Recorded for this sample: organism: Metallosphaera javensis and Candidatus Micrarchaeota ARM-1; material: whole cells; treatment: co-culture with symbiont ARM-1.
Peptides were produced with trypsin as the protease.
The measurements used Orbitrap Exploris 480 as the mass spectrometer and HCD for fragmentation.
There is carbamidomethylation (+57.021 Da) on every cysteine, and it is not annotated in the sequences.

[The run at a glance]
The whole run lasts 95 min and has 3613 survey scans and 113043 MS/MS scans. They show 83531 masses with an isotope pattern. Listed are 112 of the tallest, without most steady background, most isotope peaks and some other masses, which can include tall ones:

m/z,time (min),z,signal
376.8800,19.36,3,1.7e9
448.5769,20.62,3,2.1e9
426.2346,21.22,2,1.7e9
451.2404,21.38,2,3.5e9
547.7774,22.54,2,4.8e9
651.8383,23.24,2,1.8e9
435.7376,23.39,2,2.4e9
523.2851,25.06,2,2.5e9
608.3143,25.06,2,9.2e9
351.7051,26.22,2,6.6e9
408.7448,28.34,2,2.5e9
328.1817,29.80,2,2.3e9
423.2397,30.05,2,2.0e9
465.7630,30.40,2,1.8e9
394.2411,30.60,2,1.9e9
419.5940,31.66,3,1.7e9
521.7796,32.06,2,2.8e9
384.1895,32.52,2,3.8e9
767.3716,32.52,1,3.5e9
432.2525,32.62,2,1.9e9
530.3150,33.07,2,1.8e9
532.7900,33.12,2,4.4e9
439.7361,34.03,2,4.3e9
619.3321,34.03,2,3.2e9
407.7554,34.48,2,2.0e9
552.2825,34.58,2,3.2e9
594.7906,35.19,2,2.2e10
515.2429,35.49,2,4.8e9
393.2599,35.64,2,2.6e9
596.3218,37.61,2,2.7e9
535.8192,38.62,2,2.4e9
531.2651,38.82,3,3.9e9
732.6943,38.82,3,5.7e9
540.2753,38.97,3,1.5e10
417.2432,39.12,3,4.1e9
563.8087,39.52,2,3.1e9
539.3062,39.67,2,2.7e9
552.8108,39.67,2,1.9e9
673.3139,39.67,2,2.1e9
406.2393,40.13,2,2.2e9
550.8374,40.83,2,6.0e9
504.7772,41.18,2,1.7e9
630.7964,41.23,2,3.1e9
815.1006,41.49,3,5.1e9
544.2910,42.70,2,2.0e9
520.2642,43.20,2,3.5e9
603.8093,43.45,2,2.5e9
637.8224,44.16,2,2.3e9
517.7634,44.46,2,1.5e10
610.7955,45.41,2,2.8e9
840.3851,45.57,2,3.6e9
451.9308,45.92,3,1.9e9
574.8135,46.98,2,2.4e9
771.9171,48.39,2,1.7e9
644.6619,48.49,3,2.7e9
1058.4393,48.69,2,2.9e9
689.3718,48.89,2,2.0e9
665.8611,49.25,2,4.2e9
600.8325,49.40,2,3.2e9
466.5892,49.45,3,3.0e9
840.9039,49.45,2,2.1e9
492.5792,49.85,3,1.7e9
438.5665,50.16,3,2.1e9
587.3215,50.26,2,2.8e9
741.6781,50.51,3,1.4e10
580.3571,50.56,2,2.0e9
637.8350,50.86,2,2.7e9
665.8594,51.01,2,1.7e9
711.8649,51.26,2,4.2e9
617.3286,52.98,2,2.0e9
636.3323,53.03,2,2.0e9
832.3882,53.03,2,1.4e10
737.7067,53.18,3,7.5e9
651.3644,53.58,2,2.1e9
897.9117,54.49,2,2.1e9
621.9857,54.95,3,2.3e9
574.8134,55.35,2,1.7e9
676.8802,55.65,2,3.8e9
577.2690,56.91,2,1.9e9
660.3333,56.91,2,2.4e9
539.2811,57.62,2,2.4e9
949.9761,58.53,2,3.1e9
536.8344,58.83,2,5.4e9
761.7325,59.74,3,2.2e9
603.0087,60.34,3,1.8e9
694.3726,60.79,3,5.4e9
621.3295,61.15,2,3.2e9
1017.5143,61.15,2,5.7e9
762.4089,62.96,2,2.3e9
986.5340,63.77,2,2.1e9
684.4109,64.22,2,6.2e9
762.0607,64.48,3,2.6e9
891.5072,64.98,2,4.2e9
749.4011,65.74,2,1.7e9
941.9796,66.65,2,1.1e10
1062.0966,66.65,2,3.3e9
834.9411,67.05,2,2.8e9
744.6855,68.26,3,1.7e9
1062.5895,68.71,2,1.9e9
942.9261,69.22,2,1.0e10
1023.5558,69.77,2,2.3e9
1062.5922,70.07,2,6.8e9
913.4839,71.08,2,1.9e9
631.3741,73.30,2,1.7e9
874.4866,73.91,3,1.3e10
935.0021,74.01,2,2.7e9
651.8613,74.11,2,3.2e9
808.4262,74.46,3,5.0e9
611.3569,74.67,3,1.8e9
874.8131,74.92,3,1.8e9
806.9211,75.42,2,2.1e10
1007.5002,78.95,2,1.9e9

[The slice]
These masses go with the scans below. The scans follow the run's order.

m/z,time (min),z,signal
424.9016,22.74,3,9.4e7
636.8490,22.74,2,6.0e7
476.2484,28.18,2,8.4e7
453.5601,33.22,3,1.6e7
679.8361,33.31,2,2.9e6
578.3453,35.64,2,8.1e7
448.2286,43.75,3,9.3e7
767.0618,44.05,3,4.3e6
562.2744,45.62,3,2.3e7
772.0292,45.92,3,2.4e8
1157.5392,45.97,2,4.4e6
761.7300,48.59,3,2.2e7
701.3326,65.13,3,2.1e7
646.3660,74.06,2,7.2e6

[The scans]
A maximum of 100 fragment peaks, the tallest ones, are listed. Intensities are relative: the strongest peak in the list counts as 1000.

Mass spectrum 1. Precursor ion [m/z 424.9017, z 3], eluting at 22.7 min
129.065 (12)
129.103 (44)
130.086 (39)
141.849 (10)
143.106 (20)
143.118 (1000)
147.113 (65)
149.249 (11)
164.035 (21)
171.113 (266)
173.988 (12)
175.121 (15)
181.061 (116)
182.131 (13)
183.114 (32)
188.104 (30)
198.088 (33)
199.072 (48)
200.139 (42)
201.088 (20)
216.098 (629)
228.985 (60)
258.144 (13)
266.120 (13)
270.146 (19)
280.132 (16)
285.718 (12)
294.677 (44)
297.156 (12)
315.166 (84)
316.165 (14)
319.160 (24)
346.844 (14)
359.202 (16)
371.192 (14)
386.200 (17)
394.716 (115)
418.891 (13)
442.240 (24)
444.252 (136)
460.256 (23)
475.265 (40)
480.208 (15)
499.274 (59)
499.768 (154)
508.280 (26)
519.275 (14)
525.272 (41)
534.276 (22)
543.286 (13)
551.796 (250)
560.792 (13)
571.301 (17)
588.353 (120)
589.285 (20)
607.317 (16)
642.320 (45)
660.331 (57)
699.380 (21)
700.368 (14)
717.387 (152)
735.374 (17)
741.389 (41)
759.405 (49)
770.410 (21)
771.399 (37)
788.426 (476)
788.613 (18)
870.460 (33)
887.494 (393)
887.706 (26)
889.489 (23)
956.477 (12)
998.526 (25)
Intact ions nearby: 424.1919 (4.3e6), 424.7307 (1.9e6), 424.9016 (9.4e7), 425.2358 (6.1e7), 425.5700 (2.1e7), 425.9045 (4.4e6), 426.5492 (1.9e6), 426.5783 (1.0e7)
Sequence: AVSQVAELRGDK
Estimated confidence: 99%
Fragment ions: y1-18 at 129.103, y1-17 at 130.086, a2 at 143.118, y1 at 147.113, b2 at 171.113, int. SQ-28 at 188.104, int. SQ-18 at 198.088, int. AE at 201.088, int. SQ at 216.098, b3 at 258.144, y5^2 at 294.677, int. VSQ-18 at 297.156, int. VSQ at 315.166, y3 at 319.160, y6^2 at 359.202, b4 at 386.200, y7^2 at 394.716, p-18^3 at 418.891, int. LRGD at 442.240, y8^2 at 444.252, y4 at 475.265, y9-18^2 at 499.274, y9-17^2 at 499.768, y9^2 at 508.280, y10-17^2 at 543.286, y10^2 at 551.796, y5 at 588.353, y6-18 at 699.380, y6-17 at 700.368, y6 at 717.387, y7-18 at 770.410, y7-17 at 771.399, y7 at 788.426, y8-17 at 870.460, y8 at 887.494, y9-17 at 998.526

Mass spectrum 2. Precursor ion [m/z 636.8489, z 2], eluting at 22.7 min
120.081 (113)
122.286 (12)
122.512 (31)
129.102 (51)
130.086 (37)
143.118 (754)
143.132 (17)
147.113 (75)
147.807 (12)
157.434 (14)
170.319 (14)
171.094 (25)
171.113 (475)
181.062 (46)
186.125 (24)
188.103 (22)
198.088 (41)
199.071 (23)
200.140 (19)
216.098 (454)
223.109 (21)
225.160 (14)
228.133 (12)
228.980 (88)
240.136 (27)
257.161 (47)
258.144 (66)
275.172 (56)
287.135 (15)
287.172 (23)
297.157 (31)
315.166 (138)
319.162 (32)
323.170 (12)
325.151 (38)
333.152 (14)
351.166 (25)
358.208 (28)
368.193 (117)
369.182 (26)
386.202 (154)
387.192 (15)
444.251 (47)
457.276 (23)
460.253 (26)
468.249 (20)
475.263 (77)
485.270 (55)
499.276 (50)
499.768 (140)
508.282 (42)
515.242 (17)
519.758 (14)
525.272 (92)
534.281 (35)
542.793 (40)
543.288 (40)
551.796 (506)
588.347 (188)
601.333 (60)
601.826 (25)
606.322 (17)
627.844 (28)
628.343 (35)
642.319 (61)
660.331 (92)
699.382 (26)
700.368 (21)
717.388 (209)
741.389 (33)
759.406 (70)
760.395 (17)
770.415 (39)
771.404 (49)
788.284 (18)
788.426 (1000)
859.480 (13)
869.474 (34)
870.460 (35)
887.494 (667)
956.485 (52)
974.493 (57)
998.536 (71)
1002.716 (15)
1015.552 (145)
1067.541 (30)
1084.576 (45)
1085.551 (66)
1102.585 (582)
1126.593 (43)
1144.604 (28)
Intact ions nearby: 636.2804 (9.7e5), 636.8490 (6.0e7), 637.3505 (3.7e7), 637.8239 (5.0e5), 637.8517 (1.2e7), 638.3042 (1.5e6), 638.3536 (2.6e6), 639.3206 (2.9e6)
Same neutral mass as scan 1, in a different charge state and at about the same time. Recurring here: scan 1's y4, y5, y6, y7, y8, y8^2, y9^2 and y10^2.
Sequence: AVSQVAELRGDK
Estimated confidence: 99%
Fragment ions: y1-18 at 129.102, y1-17 at 130.086, a2 at 143.118, y1 at 147.113, b2 at 171.113, int. SQ-28 at 188.103, int. SQ-18 at 198.088, int. QV-28 at 200.140, int. SQ at 216.098, int. QV at 228.133, b3-18 at 240.136, b3 at 258.144, int. VSQ-18 at 297.157, int. VSQ at 315.166, y3 at 319.162, a4 at 358.208, b4-18 at 368.193, b4-17 at 369.182, b4 at 386.202, y8^2 at 444.251, a5 at 457.276, b5-17 at 468.249, y4 at 475.263, b5 at 485.270, y9-18^2 at 499.276, y9-17^2 at 499.768, y9^2 at 508.282, y10-18^2 at 542.793, y10-17^2 at 543.288, y10^2 at 551.796, y5 at 588.347, y11^2 at 601.333, p-18^2 at 627.844, p-17^2 at 628.343, y6-18 at 699.382, y6-17 at 700.368, y6 at 717.388, y7-18 at 770.415, y7-17 at 771.404, y7 at 788.426, y8-17 at 870.460, y8 at 887.494, y9-17 at 998.536, y9 at 1015.552, y10-18 at 1084.576, y10-17 at 1085.551, y10 at 1102.585, b11 at 1126.593

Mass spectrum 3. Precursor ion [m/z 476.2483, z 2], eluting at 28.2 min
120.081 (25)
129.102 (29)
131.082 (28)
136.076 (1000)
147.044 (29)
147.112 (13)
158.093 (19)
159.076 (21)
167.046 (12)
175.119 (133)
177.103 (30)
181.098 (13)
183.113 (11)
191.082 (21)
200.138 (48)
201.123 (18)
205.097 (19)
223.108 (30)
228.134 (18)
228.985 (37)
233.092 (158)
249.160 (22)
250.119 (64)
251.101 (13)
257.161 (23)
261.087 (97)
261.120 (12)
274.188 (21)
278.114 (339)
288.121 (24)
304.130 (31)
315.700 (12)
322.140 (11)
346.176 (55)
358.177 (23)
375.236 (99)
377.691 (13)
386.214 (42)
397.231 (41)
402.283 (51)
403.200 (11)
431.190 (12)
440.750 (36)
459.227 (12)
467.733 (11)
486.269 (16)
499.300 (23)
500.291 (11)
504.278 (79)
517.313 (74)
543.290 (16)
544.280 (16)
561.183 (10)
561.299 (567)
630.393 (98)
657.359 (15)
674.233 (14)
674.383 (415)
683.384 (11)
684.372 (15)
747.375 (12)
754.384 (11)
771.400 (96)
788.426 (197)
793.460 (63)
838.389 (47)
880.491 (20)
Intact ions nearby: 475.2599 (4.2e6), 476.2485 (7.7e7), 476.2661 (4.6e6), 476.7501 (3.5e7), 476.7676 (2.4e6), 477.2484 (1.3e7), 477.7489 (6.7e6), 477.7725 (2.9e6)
Sequence: YNIGETVR
Estimated confidence: 99%
Fragment ions: Y immonium at 136.076, y1-17 at 158.093, y1 at 175.119, int. TV-18 at 183.113, int. NI-28 at 200.138, int. TV at 201.123, int. NI at 228.134, a2 at 250.119, y2-17 at 257.161, b2-17 at 261.087, y2 at 274.188, b2 at 278.114, int. GET at 288.121, y3 at 375.236, b4-17 at 431.190, p-17^2 at 467.733, y4-18 at 486.269, y4 at 504.278, y5-18 at 543.290, y5 at 561.299, y6-17 at 657.359, y6 at 674.383, y7-17 at 771.400, y7 at 788.426

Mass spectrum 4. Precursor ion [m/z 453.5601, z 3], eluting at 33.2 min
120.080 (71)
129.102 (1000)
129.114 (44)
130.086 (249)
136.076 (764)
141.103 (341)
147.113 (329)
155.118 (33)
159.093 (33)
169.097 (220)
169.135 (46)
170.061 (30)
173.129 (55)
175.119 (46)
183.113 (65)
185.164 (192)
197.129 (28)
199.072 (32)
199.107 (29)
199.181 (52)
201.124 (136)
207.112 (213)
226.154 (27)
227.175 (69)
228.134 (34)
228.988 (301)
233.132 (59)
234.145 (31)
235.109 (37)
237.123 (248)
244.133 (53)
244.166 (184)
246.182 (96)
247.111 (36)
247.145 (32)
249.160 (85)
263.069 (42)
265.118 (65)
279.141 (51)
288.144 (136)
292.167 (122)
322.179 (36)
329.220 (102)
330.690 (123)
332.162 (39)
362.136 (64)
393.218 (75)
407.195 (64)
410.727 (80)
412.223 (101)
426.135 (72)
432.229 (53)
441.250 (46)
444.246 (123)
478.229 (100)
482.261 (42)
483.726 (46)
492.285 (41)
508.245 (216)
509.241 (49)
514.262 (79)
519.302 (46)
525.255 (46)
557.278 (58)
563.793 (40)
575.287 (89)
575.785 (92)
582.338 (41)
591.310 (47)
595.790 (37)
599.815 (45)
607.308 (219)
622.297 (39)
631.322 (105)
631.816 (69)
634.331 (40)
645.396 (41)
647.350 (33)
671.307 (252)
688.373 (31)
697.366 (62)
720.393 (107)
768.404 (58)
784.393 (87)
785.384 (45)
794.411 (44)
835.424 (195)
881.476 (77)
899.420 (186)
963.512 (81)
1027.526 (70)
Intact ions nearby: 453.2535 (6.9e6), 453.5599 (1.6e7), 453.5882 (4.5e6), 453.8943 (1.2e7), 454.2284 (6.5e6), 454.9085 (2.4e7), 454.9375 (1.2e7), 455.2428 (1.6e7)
Sequence: PAYKDLYDM(ox)VK
Estimated confidence: 99%
Fragment ions: y1-18 at 129.102, y1-17 at 130.086, Y immonium at 136.076, a2 at 141.103, y1 at 147.113, b2 at 169.097, y2 at 246.182, b5-18^2 at 279.141, b5^2 at 288.144, y3-64 at 329.220, b3 at 332.162, y3 at 393.218, int. YKD at 407.195, int. YDM(ox) at 426.135, p-64^3 at 432.229, y4-64 at 444.246, int. AYKD at 478.229, y8-64^2 at 482.261, b8^2 at 483.726, y4 at 508.245, y8^2 at 514.262, b5-18 at 557.278, y9-64^2 at 563.793, b5 at 575.287, y9^2 at 595.790, y5-64 at 607.308, y10-18^2 at 622.297, y10^2 at 631.322, y5 at 671.307, b6 at 688.373, y6-64 at 720.393, y6 at 784.393, y7-64 at 835.424, y7 at 899.420, y8-64 at 963.512, y8 at 1027.526

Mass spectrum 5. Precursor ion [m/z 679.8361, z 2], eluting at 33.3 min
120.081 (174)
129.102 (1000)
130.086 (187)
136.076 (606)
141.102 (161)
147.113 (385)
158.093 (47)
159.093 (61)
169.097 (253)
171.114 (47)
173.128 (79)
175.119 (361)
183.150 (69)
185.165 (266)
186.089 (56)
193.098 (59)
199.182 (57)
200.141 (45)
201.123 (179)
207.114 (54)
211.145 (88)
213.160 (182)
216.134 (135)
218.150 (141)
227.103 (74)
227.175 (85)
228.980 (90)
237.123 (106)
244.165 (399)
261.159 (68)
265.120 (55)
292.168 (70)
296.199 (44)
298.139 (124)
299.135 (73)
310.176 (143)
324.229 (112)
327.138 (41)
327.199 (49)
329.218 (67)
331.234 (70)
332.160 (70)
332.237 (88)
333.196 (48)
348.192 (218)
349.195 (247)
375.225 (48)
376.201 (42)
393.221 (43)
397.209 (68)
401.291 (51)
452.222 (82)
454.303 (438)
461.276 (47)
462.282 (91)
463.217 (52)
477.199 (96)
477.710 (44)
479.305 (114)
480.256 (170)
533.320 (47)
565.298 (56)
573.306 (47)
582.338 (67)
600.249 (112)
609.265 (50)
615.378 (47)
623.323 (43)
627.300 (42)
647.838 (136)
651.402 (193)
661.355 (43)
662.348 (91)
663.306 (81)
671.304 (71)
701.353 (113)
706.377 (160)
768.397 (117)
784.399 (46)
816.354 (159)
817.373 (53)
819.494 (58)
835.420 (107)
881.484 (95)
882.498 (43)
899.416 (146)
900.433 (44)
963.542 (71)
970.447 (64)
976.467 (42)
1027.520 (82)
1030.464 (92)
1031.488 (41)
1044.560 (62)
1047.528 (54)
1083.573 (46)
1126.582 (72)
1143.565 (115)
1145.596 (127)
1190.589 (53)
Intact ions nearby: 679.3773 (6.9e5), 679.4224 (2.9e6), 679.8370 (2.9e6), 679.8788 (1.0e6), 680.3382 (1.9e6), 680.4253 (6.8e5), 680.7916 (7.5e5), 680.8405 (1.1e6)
Same neutral mass as scan 4, at another charge and at about the same time. The peaks in common include that scan's b2, b3, y1, y3, y5, y6, y7 and y8.
Sequence: PAYKDLYDM(ox)VK
Estimated confidence: 99%
Fragment ions: y1-18 at 129.102, y1-17 at 130.086, Y immonium at 136.076, a2 at 141.102, y1 at 147.113, b2 at 169.097, y3-64 at 329.218, b3 at 332.160, y3 at 393.221, p-64^2 at 647.838, y5 at 671.304, y6 at 784.399, y7-64 at 835.420, y7 at 899.416, y8 at 1027.520, y9-64 at 1126.582, y9 at 1190.589

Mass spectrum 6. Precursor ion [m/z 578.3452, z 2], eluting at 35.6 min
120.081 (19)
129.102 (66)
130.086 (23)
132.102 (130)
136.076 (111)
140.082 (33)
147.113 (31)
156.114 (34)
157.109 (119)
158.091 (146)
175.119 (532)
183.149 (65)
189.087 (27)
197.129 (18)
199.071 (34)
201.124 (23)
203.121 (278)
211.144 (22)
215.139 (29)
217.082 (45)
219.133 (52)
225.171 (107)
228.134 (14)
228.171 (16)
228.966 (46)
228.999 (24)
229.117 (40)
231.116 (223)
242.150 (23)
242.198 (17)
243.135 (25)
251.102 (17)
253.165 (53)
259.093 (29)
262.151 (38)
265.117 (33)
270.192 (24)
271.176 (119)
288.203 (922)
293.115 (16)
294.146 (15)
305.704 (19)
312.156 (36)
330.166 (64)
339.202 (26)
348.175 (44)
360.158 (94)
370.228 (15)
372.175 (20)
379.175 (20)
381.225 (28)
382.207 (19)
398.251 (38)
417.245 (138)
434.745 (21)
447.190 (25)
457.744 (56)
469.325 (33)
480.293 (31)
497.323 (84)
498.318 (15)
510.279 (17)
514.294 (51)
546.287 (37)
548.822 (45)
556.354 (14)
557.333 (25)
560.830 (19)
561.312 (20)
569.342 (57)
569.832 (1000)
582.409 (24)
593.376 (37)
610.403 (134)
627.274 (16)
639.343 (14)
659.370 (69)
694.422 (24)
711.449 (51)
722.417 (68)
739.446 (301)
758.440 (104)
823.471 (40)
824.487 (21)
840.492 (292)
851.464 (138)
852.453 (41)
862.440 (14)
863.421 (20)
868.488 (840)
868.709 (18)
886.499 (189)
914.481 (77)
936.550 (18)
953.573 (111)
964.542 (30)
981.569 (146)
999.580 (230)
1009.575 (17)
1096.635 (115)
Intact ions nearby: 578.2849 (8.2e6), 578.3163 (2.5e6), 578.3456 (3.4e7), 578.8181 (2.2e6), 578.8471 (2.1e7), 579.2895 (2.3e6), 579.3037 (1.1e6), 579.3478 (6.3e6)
Sequence: RIQVLEELR
Estimated confidence: 99%
Fragment ions: y1-18 at 157.109, y1-17 at 158.091, y1 at 175.119, int. LE-28 at 215.139, int. QV at 228.134, int. IQ at 242.150, a2 at 242.198, int. LE at 243.135, b2-17 at 253.165, int. EE at 259.093, b2 at 270.192, y2-17 at 271.176, y2 at 288.203, b5^2 at 305.704, b6^2 at 370.228, int. LEE at 372.175, b3-17 at 381.225, b3 at 398.251, y3 at 417.245, b7^2 at 434.745, a4 at 469.325, b4-17 at 480.293, b4 at 497.323, y4 at 546.287, p-18^2 at 569.342, p-17^2 at 569.832, a5 at 582.409, b5-17 at 593.376, b5 at 610.403, y5 at 659.370, a6 at 711.449, b6-17 at 722.417, b6 at 739.446, y6 at 758.440, a7 at 840.492, b7-17 at 851.464, b7 at 868.488, y7 at 886.499, a8 at 953.573, b8-17 at 964.542, b8 at 981.569, y8 at 999.580

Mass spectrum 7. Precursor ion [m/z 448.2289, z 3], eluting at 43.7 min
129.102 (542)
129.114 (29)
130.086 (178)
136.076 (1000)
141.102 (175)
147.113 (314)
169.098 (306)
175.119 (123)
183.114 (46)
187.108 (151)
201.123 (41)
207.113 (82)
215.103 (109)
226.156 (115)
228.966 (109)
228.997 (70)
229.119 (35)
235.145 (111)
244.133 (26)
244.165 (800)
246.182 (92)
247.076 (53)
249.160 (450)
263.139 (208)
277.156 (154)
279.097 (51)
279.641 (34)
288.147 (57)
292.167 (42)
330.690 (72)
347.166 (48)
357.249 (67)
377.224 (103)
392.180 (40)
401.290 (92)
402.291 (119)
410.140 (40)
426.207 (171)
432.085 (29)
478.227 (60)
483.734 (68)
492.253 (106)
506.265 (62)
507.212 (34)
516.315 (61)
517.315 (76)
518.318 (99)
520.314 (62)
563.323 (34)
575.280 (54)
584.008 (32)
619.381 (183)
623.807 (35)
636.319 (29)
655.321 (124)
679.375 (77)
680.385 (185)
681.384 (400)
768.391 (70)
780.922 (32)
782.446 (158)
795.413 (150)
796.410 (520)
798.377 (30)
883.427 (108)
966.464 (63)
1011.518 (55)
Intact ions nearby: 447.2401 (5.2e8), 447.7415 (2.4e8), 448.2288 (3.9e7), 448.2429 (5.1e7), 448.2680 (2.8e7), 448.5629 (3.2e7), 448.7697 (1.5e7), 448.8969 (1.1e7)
Compared with scan 5, the neutral mass is about 15.99 Da lighter. The peaks in common include scan 5's b2 and y1. Shifted by that mass: that scan's y3 to 377.224, y5 to 655.321, y6 to 768.391, y7 to 883.427, y8 to 1011.518.
Sequence: PAYKDLYDMVK
Estimated confidence: 99%
Fragment ions: y1-18 at 129.102, y1-17 at 130.086, Y immonium at 136.076, a2 at 141.102, y1 at 147.113, b2 at 169.098, y2 at 246.182, b5^2 at 288.147, y3 at 377.224, int. DLY at 392.180, int. YDM at 410.140, b8^2 at 483.734, y4 at 492.253, y8^2 at 506.265, int. DLYD at 507.212, b5 at 575.280, y5 at 655.321, y6 at 768.391, y7 at 883.427, b8 at 966.464, y8 at 1011.518

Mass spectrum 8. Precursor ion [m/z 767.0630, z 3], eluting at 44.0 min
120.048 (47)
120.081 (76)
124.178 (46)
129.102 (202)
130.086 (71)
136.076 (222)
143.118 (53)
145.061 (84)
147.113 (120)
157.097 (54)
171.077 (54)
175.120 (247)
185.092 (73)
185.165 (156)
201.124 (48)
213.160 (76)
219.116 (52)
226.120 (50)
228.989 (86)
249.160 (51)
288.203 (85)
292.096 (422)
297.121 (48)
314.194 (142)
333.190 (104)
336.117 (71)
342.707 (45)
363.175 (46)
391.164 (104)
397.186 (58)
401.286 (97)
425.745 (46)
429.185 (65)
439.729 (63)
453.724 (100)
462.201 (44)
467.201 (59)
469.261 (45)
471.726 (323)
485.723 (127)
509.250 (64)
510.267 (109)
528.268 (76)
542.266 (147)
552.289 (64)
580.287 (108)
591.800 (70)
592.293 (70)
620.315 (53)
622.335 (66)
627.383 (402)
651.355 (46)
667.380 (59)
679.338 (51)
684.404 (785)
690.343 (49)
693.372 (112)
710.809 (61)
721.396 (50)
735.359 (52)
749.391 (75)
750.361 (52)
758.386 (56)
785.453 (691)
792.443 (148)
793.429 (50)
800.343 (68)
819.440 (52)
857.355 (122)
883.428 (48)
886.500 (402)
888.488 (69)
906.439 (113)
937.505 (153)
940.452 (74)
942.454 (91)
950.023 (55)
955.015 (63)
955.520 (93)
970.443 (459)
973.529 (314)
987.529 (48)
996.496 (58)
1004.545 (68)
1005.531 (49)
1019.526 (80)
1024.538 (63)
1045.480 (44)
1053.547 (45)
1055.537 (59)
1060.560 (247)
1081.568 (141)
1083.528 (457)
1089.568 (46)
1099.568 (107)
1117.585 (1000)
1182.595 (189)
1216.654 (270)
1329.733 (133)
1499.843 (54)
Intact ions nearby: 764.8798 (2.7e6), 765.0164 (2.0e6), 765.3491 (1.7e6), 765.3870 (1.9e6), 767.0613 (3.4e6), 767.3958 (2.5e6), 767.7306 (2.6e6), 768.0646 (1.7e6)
Sequence: SGM(ox)VANSHGILVGSSTTGPEILR
Estimated confidence: 99%
Fragment ions: int. VG-28 at 129.102, b2 at 145.061, int. VG at 157.097, y1 at 175.120, int. LV-28 at 185.165, int. LV at 213.160, y2 at 288.203, b3 at 292.096, y5^2 at 314.194, y6^2 at 342.707, b4 at 391.164, y3 at 401.286, b9^2 at 429.185, b5 at 462.201, b10^2 at 485.723, b11^2 at 542.266, b12^2 at 591.800, b13^2 at 620.315, y5 at 627.383, y6-17 at 667.380, y6 at 684.404, y7 at 785.453, b8 at 800.343, b9 at 857.355, y8 at 886.500, b10-64 at 906.439, y19^2 at 955.015, y9-18 at 955.520, b10 at 970.443, y9 at 973.529, y20^2 at 1004.545, b11-64 at 1019.526, a11 at 1055.537, y10 at 1060.560, b11 at 1083.528, y11-18 at 1099.568, y11 at 1117.585, b12 at 1182.595, y12 at 1216.654, y13 at 1329.733, y15 at 1499.843

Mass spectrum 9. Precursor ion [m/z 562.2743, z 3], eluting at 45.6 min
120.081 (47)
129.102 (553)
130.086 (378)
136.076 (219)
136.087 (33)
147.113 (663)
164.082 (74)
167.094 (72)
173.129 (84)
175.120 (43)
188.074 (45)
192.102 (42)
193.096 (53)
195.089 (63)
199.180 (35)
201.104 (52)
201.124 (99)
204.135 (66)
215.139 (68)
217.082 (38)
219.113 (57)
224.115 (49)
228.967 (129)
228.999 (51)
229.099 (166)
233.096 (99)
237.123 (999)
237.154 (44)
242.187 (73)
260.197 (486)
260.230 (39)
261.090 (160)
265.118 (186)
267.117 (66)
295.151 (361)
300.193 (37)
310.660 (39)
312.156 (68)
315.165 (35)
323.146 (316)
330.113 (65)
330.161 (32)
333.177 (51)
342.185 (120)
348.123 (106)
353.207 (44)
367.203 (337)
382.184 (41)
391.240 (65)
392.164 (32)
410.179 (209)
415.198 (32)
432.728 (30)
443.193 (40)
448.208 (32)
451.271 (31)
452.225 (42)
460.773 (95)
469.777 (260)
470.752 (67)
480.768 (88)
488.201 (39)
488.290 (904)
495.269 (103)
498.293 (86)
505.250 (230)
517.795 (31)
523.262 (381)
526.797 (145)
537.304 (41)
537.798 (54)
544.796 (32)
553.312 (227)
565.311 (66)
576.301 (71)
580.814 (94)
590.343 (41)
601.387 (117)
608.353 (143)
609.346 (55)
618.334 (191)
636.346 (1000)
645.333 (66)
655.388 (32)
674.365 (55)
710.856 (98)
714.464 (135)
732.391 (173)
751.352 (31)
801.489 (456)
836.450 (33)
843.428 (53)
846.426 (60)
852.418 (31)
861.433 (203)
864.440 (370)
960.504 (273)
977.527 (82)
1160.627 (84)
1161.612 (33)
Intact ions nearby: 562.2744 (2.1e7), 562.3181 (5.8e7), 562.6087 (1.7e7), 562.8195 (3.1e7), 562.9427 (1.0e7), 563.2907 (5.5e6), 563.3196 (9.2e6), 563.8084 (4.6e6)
Sequence: TYMESIVEGVKDEGK
Estimated confidence: 99%
Fragment ions: y1-18 at 129.102, y1-17 at 130.086, Y immonium at 136.076, y1 at 147.113, y3^2 at 167.094, y2 at 204.135, a2 at 237.123, b2 at 265.118, int. SIV at 300.193, y3-18 at 315.165, int. MES-18 at 330.113, y3 at 333.177, int. MES at 348.123, y4 at 448.208, y10^2 at 537.304, y5 at 576.301, y11^2 at 580.814, y12^2 at 645.333, y13^2 at 710.856, y7 at 732.391, y8-18 at 843.428, y8 at 861.433, y9 at 960.504, y11 at 1160.627

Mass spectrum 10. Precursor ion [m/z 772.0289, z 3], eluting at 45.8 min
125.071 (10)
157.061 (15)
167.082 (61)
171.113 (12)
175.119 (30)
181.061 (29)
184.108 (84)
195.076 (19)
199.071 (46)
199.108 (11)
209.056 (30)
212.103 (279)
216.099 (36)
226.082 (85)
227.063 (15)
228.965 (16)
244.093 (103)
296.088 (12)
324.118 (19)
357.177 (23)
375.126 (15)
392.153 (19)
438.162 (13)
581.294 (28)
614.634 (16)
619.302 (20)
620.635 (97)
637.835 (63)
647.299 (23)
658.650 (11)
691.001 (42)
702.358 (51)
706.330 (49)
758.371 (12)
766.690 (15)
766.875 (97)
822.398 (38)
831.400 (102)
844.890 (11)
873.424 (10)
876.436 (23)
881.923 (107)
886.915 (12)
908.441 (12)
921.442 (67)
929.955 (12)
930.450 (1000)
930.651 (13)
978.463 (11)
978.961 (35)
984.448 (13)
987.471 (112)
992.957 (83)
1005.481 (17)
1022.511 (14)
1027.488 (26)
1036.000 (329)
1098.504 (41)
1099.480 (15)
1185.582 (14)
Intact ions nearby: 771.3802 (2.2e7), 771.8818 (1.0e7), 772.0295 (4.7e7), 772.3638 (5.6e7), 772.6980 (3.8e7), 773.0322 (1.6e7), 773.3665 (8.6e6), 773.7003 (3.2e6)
Sequence: ENPNPTEEEIREGISGNLCR
Estimated confidence: 99%
Fragment ions: int. GI at 171.113, y1 at 175.119, int. NP-28 at 184.108, int. PT at 199.108, int. NP at 212.103, a2 at 216.099, b2-18 at 226.082, b2-17 at 227.063, b2 at 244.093, b3-17 at 324.118, b4-17 at 438.162, y10^2 at 581.294, y5 at 619.302, y11^2 at 637.835, y17^3 at 658.650, y18^3 at 691.001, y12^2 at 702.358, y6 at 706.330, y13-17^2 at 758.371, y13^2 at 766.875, y14-18^2 at 822.398, y14^2 at 831.400, y8 at 876.436, y15^2 at 881.923, y16-18^2 at 921.442, y16^2 at 930.450, y17-18^2 at 978.463, y17-17^2 at 978.961, y17^2 at 987.471, y9 at 1005.481, y18-17^2 at 1027.488, y18^2 at 1036.000

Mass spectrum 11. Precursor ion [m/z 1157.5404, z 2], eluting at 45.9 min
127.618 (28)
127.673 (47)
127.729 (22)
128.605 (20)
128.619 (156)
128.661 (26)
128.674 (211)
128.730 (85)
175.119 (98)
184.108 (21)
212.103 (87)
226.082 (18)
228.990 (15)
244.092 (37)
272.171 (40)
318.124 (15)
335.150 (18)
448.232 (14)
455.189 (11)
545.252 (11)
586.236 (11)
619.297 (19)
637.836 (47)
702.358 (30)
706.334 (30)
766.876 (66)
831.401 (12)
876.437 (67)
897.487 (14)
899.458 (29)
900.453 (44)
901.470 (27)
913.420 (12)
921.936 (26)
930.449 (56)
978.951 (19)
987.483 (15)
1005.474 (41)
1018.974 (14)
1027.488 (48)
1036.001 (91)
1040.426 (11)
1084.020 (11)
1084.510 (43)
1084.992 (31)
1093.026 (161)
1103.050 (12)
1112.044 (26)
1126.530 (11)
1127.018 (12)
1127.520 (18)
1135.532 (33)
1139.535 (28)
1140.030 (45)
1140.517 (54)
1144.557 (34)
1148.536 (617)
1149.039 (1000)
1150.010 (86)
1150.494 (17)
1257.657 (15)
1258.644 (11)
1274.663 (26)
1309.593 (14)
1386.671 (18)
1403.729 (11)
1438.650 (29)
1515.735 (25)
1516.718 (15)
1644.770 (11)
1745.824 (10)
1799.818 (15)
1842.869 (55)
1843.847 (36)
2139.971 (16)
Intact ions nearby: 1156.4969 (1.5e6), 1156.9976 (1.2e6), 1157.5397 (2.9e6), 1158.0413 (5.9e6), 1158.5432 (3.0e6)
The same neutral mass as scan 10, at another charge and at about the same time. Shared peaks include scan 10's y9, y11^2, y12^2, y13^2, y14^2, y16^2, y17^2 and y18^2.
Sequence: ENPNPTEEEIREGISGNLCR
Estimated confidence: 99%
Fragment ions: y1 at 175.119, int. NP-28 at 184.108, int. NP at 212.103, b2-18 at 226.082, b2 at 244.092, y2-17 at 318.124, y2 at 335.150, y3 at 448.232, b4 at 455.189, y4-17 at 545.252, int. PTEEE at 586.236, y5 at 619.297, y11^2 at 637.836, y12^2 at 702.358, y6 at 706.334, y13^2 at 766.876, y14^2 at 831.401, y8 at 876.437, y16-17^2 at 921.936, y16^2 at 930.449, y17-17^2 at 978.951, y17^2 at 987.483, y9 at 1005.474, y18-17^2 at 1027.488, y18^2 at 1036.001, b9 at 1040.426, y19-18^2 at 1084.020, y19-17^2 at 1084.510, y19^2 at 1093.026, y10-17 at 1144.557, p-18^2 at 1148.536, p-17^2 at 1149.039, y11-17 at 1257.657, y11 at 1274.663, b11 at 1309.593, y12-17 at 1386.671, y12 at 1403.729, b12 at 1438.650, y13-17 at 1515.735, y14-17 at 1644.770, y15-17 at 1745.824, y16-17 at 1842.869, b19 at 2139.971

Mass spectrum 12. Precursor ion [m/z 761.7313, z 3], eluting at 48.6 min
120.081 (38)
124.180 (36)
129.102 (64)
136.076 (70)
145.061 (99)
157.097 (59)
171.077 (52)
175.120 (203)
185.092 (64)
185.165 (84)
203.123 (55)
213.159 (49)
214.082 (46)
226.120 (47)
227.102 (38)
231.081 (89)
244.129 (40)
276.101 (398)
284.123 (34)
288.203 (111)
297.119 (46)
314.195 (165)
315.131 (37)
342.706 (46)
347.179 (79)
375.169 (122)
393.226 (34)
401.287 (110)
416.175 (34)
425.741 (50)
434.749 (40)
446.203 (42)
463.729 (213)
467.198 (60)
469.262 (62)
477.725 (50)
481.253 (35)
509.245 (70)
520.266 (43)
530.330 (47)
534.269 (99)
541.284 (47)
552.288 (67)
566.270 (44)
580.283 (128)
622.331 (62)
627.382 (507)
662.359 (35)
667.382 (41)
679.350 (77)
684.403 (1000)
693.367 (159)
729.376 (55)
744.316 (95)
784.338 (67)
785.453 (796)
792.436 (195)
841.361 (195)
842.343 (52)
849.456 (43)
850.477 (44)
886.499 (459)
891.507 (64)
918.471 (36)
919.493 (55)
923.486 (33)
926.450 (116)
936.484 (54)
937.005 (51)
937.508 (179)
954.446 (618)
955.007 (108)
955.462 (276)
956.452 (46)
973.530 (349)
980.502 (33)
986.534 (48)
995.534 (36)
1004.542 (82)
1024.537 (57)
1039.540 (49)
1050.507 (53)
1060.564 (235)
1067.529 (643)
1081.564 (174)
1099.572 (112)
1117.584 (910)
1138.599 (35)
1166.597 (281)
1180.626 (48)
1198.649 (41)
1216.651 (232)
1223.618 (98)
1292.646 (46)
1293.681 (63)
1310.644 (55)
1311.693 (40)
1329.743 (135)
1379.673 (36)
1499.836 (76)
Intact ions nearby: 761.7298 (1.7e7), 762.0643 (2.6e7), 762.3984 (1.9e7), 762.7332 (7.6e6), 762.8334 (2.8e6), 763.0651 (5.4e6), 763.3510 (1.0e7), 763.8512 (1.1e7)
Compared with scan 8, this peptide measures about 16.00 Da lighter. Shared peaks include that scan's y9, y10, y11, y12, y13, y15, y19^2 and y20^2. Shifted by that mass: scan 8's b3 to 276.101, b4 to 375.169, b5 to 446.203, b8 to 784.338, b9 to 841.361.
Sequence: SGMVANSHGILVGSSTTGPEILR
Estimated confidence: 99%
Fragment ions: int. VG-28 at 129.102, b2 at 145.061, int. VG at 157.097, y1 at 175.120, int. LV-28 at 185.165, int. LV at 213.159, int. VGS-18 at 226.120, int. PE at 227.102, int. VGS at 244.129, b3 at 276.101, int. GPE at 284.123, y2 at 288.203, y5^2 at 314.195, y6^2 at 342.706, b4 at 375.169, y7^2 at 393.226, y3 at 401.287, y8-18^2 at 434.749, b5 at 446.203, b10^2 at 477.725, y4 at 530.330, b11^2 at 534.269, y5 at 627.382, y6-17 at 667.382, y6 at 684.403, b8 at 784.338, y7 at 785.453, b9 at 841.361, y8 at 886.499, y18^2 at 919.493, a10 at 926.450, b10 at 954.446, y19^2 at 955.007, y9 at 973.530, y20-18^2 at 995.534, y20^2 at 1004.542, a11 at 1039.540, b11-17 at 1050.507, y10 at 1060.564, b11 at 1067.529, y11-18 at 1099.572, y11 at 1117.584, a12 at 1138.599, b12 at 1166.597, y12-18 at 1198.649, y12 at 1216.651, b13 at 1223.618, b14-18 at 1292.646, b14 at 1310.644, y13 at 1329.743, b15-18 at 1379.673, y15 at 1499.836

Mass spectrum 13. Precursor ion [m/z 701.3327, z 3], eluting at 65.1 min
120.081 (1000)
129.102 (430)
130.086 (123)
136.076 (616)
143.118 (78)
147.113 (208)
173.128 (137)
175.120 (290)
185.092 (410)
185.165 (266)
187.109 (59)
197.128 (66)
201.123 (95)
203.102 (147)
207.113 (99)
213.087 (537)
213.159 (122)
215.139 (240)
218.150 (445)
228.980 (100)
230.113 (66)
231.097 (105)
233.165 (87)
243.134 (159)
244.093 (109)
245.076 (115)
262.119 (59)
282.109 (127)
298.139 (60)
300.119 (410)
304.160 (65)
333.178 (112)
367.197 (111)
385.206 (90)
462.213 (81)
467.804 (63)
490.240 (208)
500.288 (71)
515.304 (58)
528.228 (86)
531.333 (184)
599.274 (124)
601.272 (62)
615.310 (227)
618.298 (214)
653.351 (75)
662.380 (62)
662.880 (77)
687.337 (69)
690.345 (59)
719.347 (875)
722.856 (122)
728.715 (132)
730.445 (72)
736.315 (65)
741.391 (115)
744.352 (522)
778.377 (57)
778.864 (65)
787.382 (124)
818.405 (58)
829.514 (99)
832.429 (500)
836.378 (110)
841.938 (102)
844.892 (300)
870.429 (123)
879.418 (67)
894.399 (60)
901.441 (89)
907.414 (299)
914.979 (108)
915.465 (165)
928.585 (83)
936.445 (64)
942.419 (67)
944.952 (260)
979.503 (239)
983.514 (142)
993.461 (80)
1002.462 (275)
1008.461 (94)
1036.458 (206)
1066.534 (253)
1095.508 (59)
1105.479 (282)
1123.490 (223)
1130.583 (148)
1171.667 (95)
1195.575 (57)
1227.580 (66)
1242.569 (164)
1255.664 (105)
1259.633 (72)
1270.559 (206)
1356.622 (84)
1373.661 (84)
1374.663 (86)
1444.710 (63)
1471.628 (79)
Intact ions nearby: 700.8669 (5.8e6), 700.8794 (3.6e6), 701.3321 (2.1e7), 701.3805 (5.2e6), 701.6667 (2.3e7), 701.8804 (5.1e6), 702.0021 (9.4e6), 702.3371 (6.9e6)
Sequence: none found

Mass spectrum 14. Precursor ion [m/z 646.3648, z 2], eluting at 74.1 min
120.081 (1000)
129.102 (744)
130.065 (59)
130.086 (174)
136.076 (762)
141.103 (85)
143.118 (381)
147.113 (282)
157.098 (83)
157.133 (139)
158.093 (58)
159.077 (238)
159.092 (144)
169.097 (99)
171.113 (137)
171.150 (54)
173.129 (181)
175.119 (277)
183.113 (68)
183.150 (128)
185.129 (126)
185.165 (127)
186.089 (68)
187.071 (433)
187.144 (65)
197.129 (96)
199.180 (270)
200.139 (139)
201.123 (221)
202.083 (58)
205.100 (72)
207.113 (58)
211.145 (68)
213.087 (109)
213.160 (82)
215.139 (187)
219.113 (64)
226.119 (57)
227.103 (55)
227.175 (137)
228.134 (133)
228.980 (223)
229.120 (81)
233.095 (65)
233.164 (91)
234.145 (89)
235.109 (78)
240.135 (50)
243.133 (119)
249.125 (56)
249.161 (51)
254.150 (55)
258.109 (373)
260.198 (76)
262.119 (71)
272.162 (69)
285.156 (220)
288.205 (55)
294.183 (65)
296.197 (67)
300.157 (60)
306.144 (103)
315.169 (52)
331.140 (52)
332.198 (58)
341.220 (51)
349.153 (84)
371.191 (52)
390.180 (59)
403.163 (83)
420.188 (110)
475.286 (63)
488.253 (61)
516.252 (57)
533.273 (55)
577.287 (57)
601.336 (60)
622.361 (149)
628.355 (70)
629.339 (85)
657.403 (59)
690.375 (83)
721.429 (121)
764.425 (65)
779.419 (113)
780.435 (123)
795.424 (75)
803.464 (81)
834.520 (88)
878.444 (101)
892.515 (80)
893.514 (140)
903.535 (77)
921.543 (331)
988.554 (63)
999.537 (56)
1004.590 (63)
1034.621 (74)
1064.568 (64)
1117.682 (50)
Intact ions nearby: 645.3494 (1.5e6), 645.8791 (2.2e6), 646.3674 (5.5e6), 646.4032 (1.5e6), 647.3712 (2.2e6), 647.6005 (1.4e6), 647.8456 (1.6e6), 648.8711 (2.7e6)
Sequence: unassigned

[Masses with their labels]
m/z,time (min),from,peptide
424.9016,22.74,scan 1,AVSQVAELRGDK
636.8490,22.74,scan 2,AVSQVAELRGDK
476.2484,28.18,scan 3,YNIGETVR
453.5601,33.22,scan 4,PAYKDLYDM(ox)VK
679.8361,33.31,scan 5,PAYKDLYDM(ox)VK
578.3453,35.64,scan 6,RIQVLEELR
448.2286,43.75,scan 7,PAYKDLYDMVK
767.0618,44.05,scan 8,SGM(ox)VANSHGILVGSSTTGPEILR
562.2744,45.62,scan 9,TYMESIVEGVKDEGK
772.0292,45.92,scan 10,ENPNPTEEEIREGISGNLCR
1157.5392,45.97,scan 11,ENPNPTEEEIREGISGNLCR
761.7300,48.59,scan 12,SGMVANSHGILVGSSTTGPEILR
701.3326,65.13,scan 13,unknown
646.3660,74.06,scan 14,unknown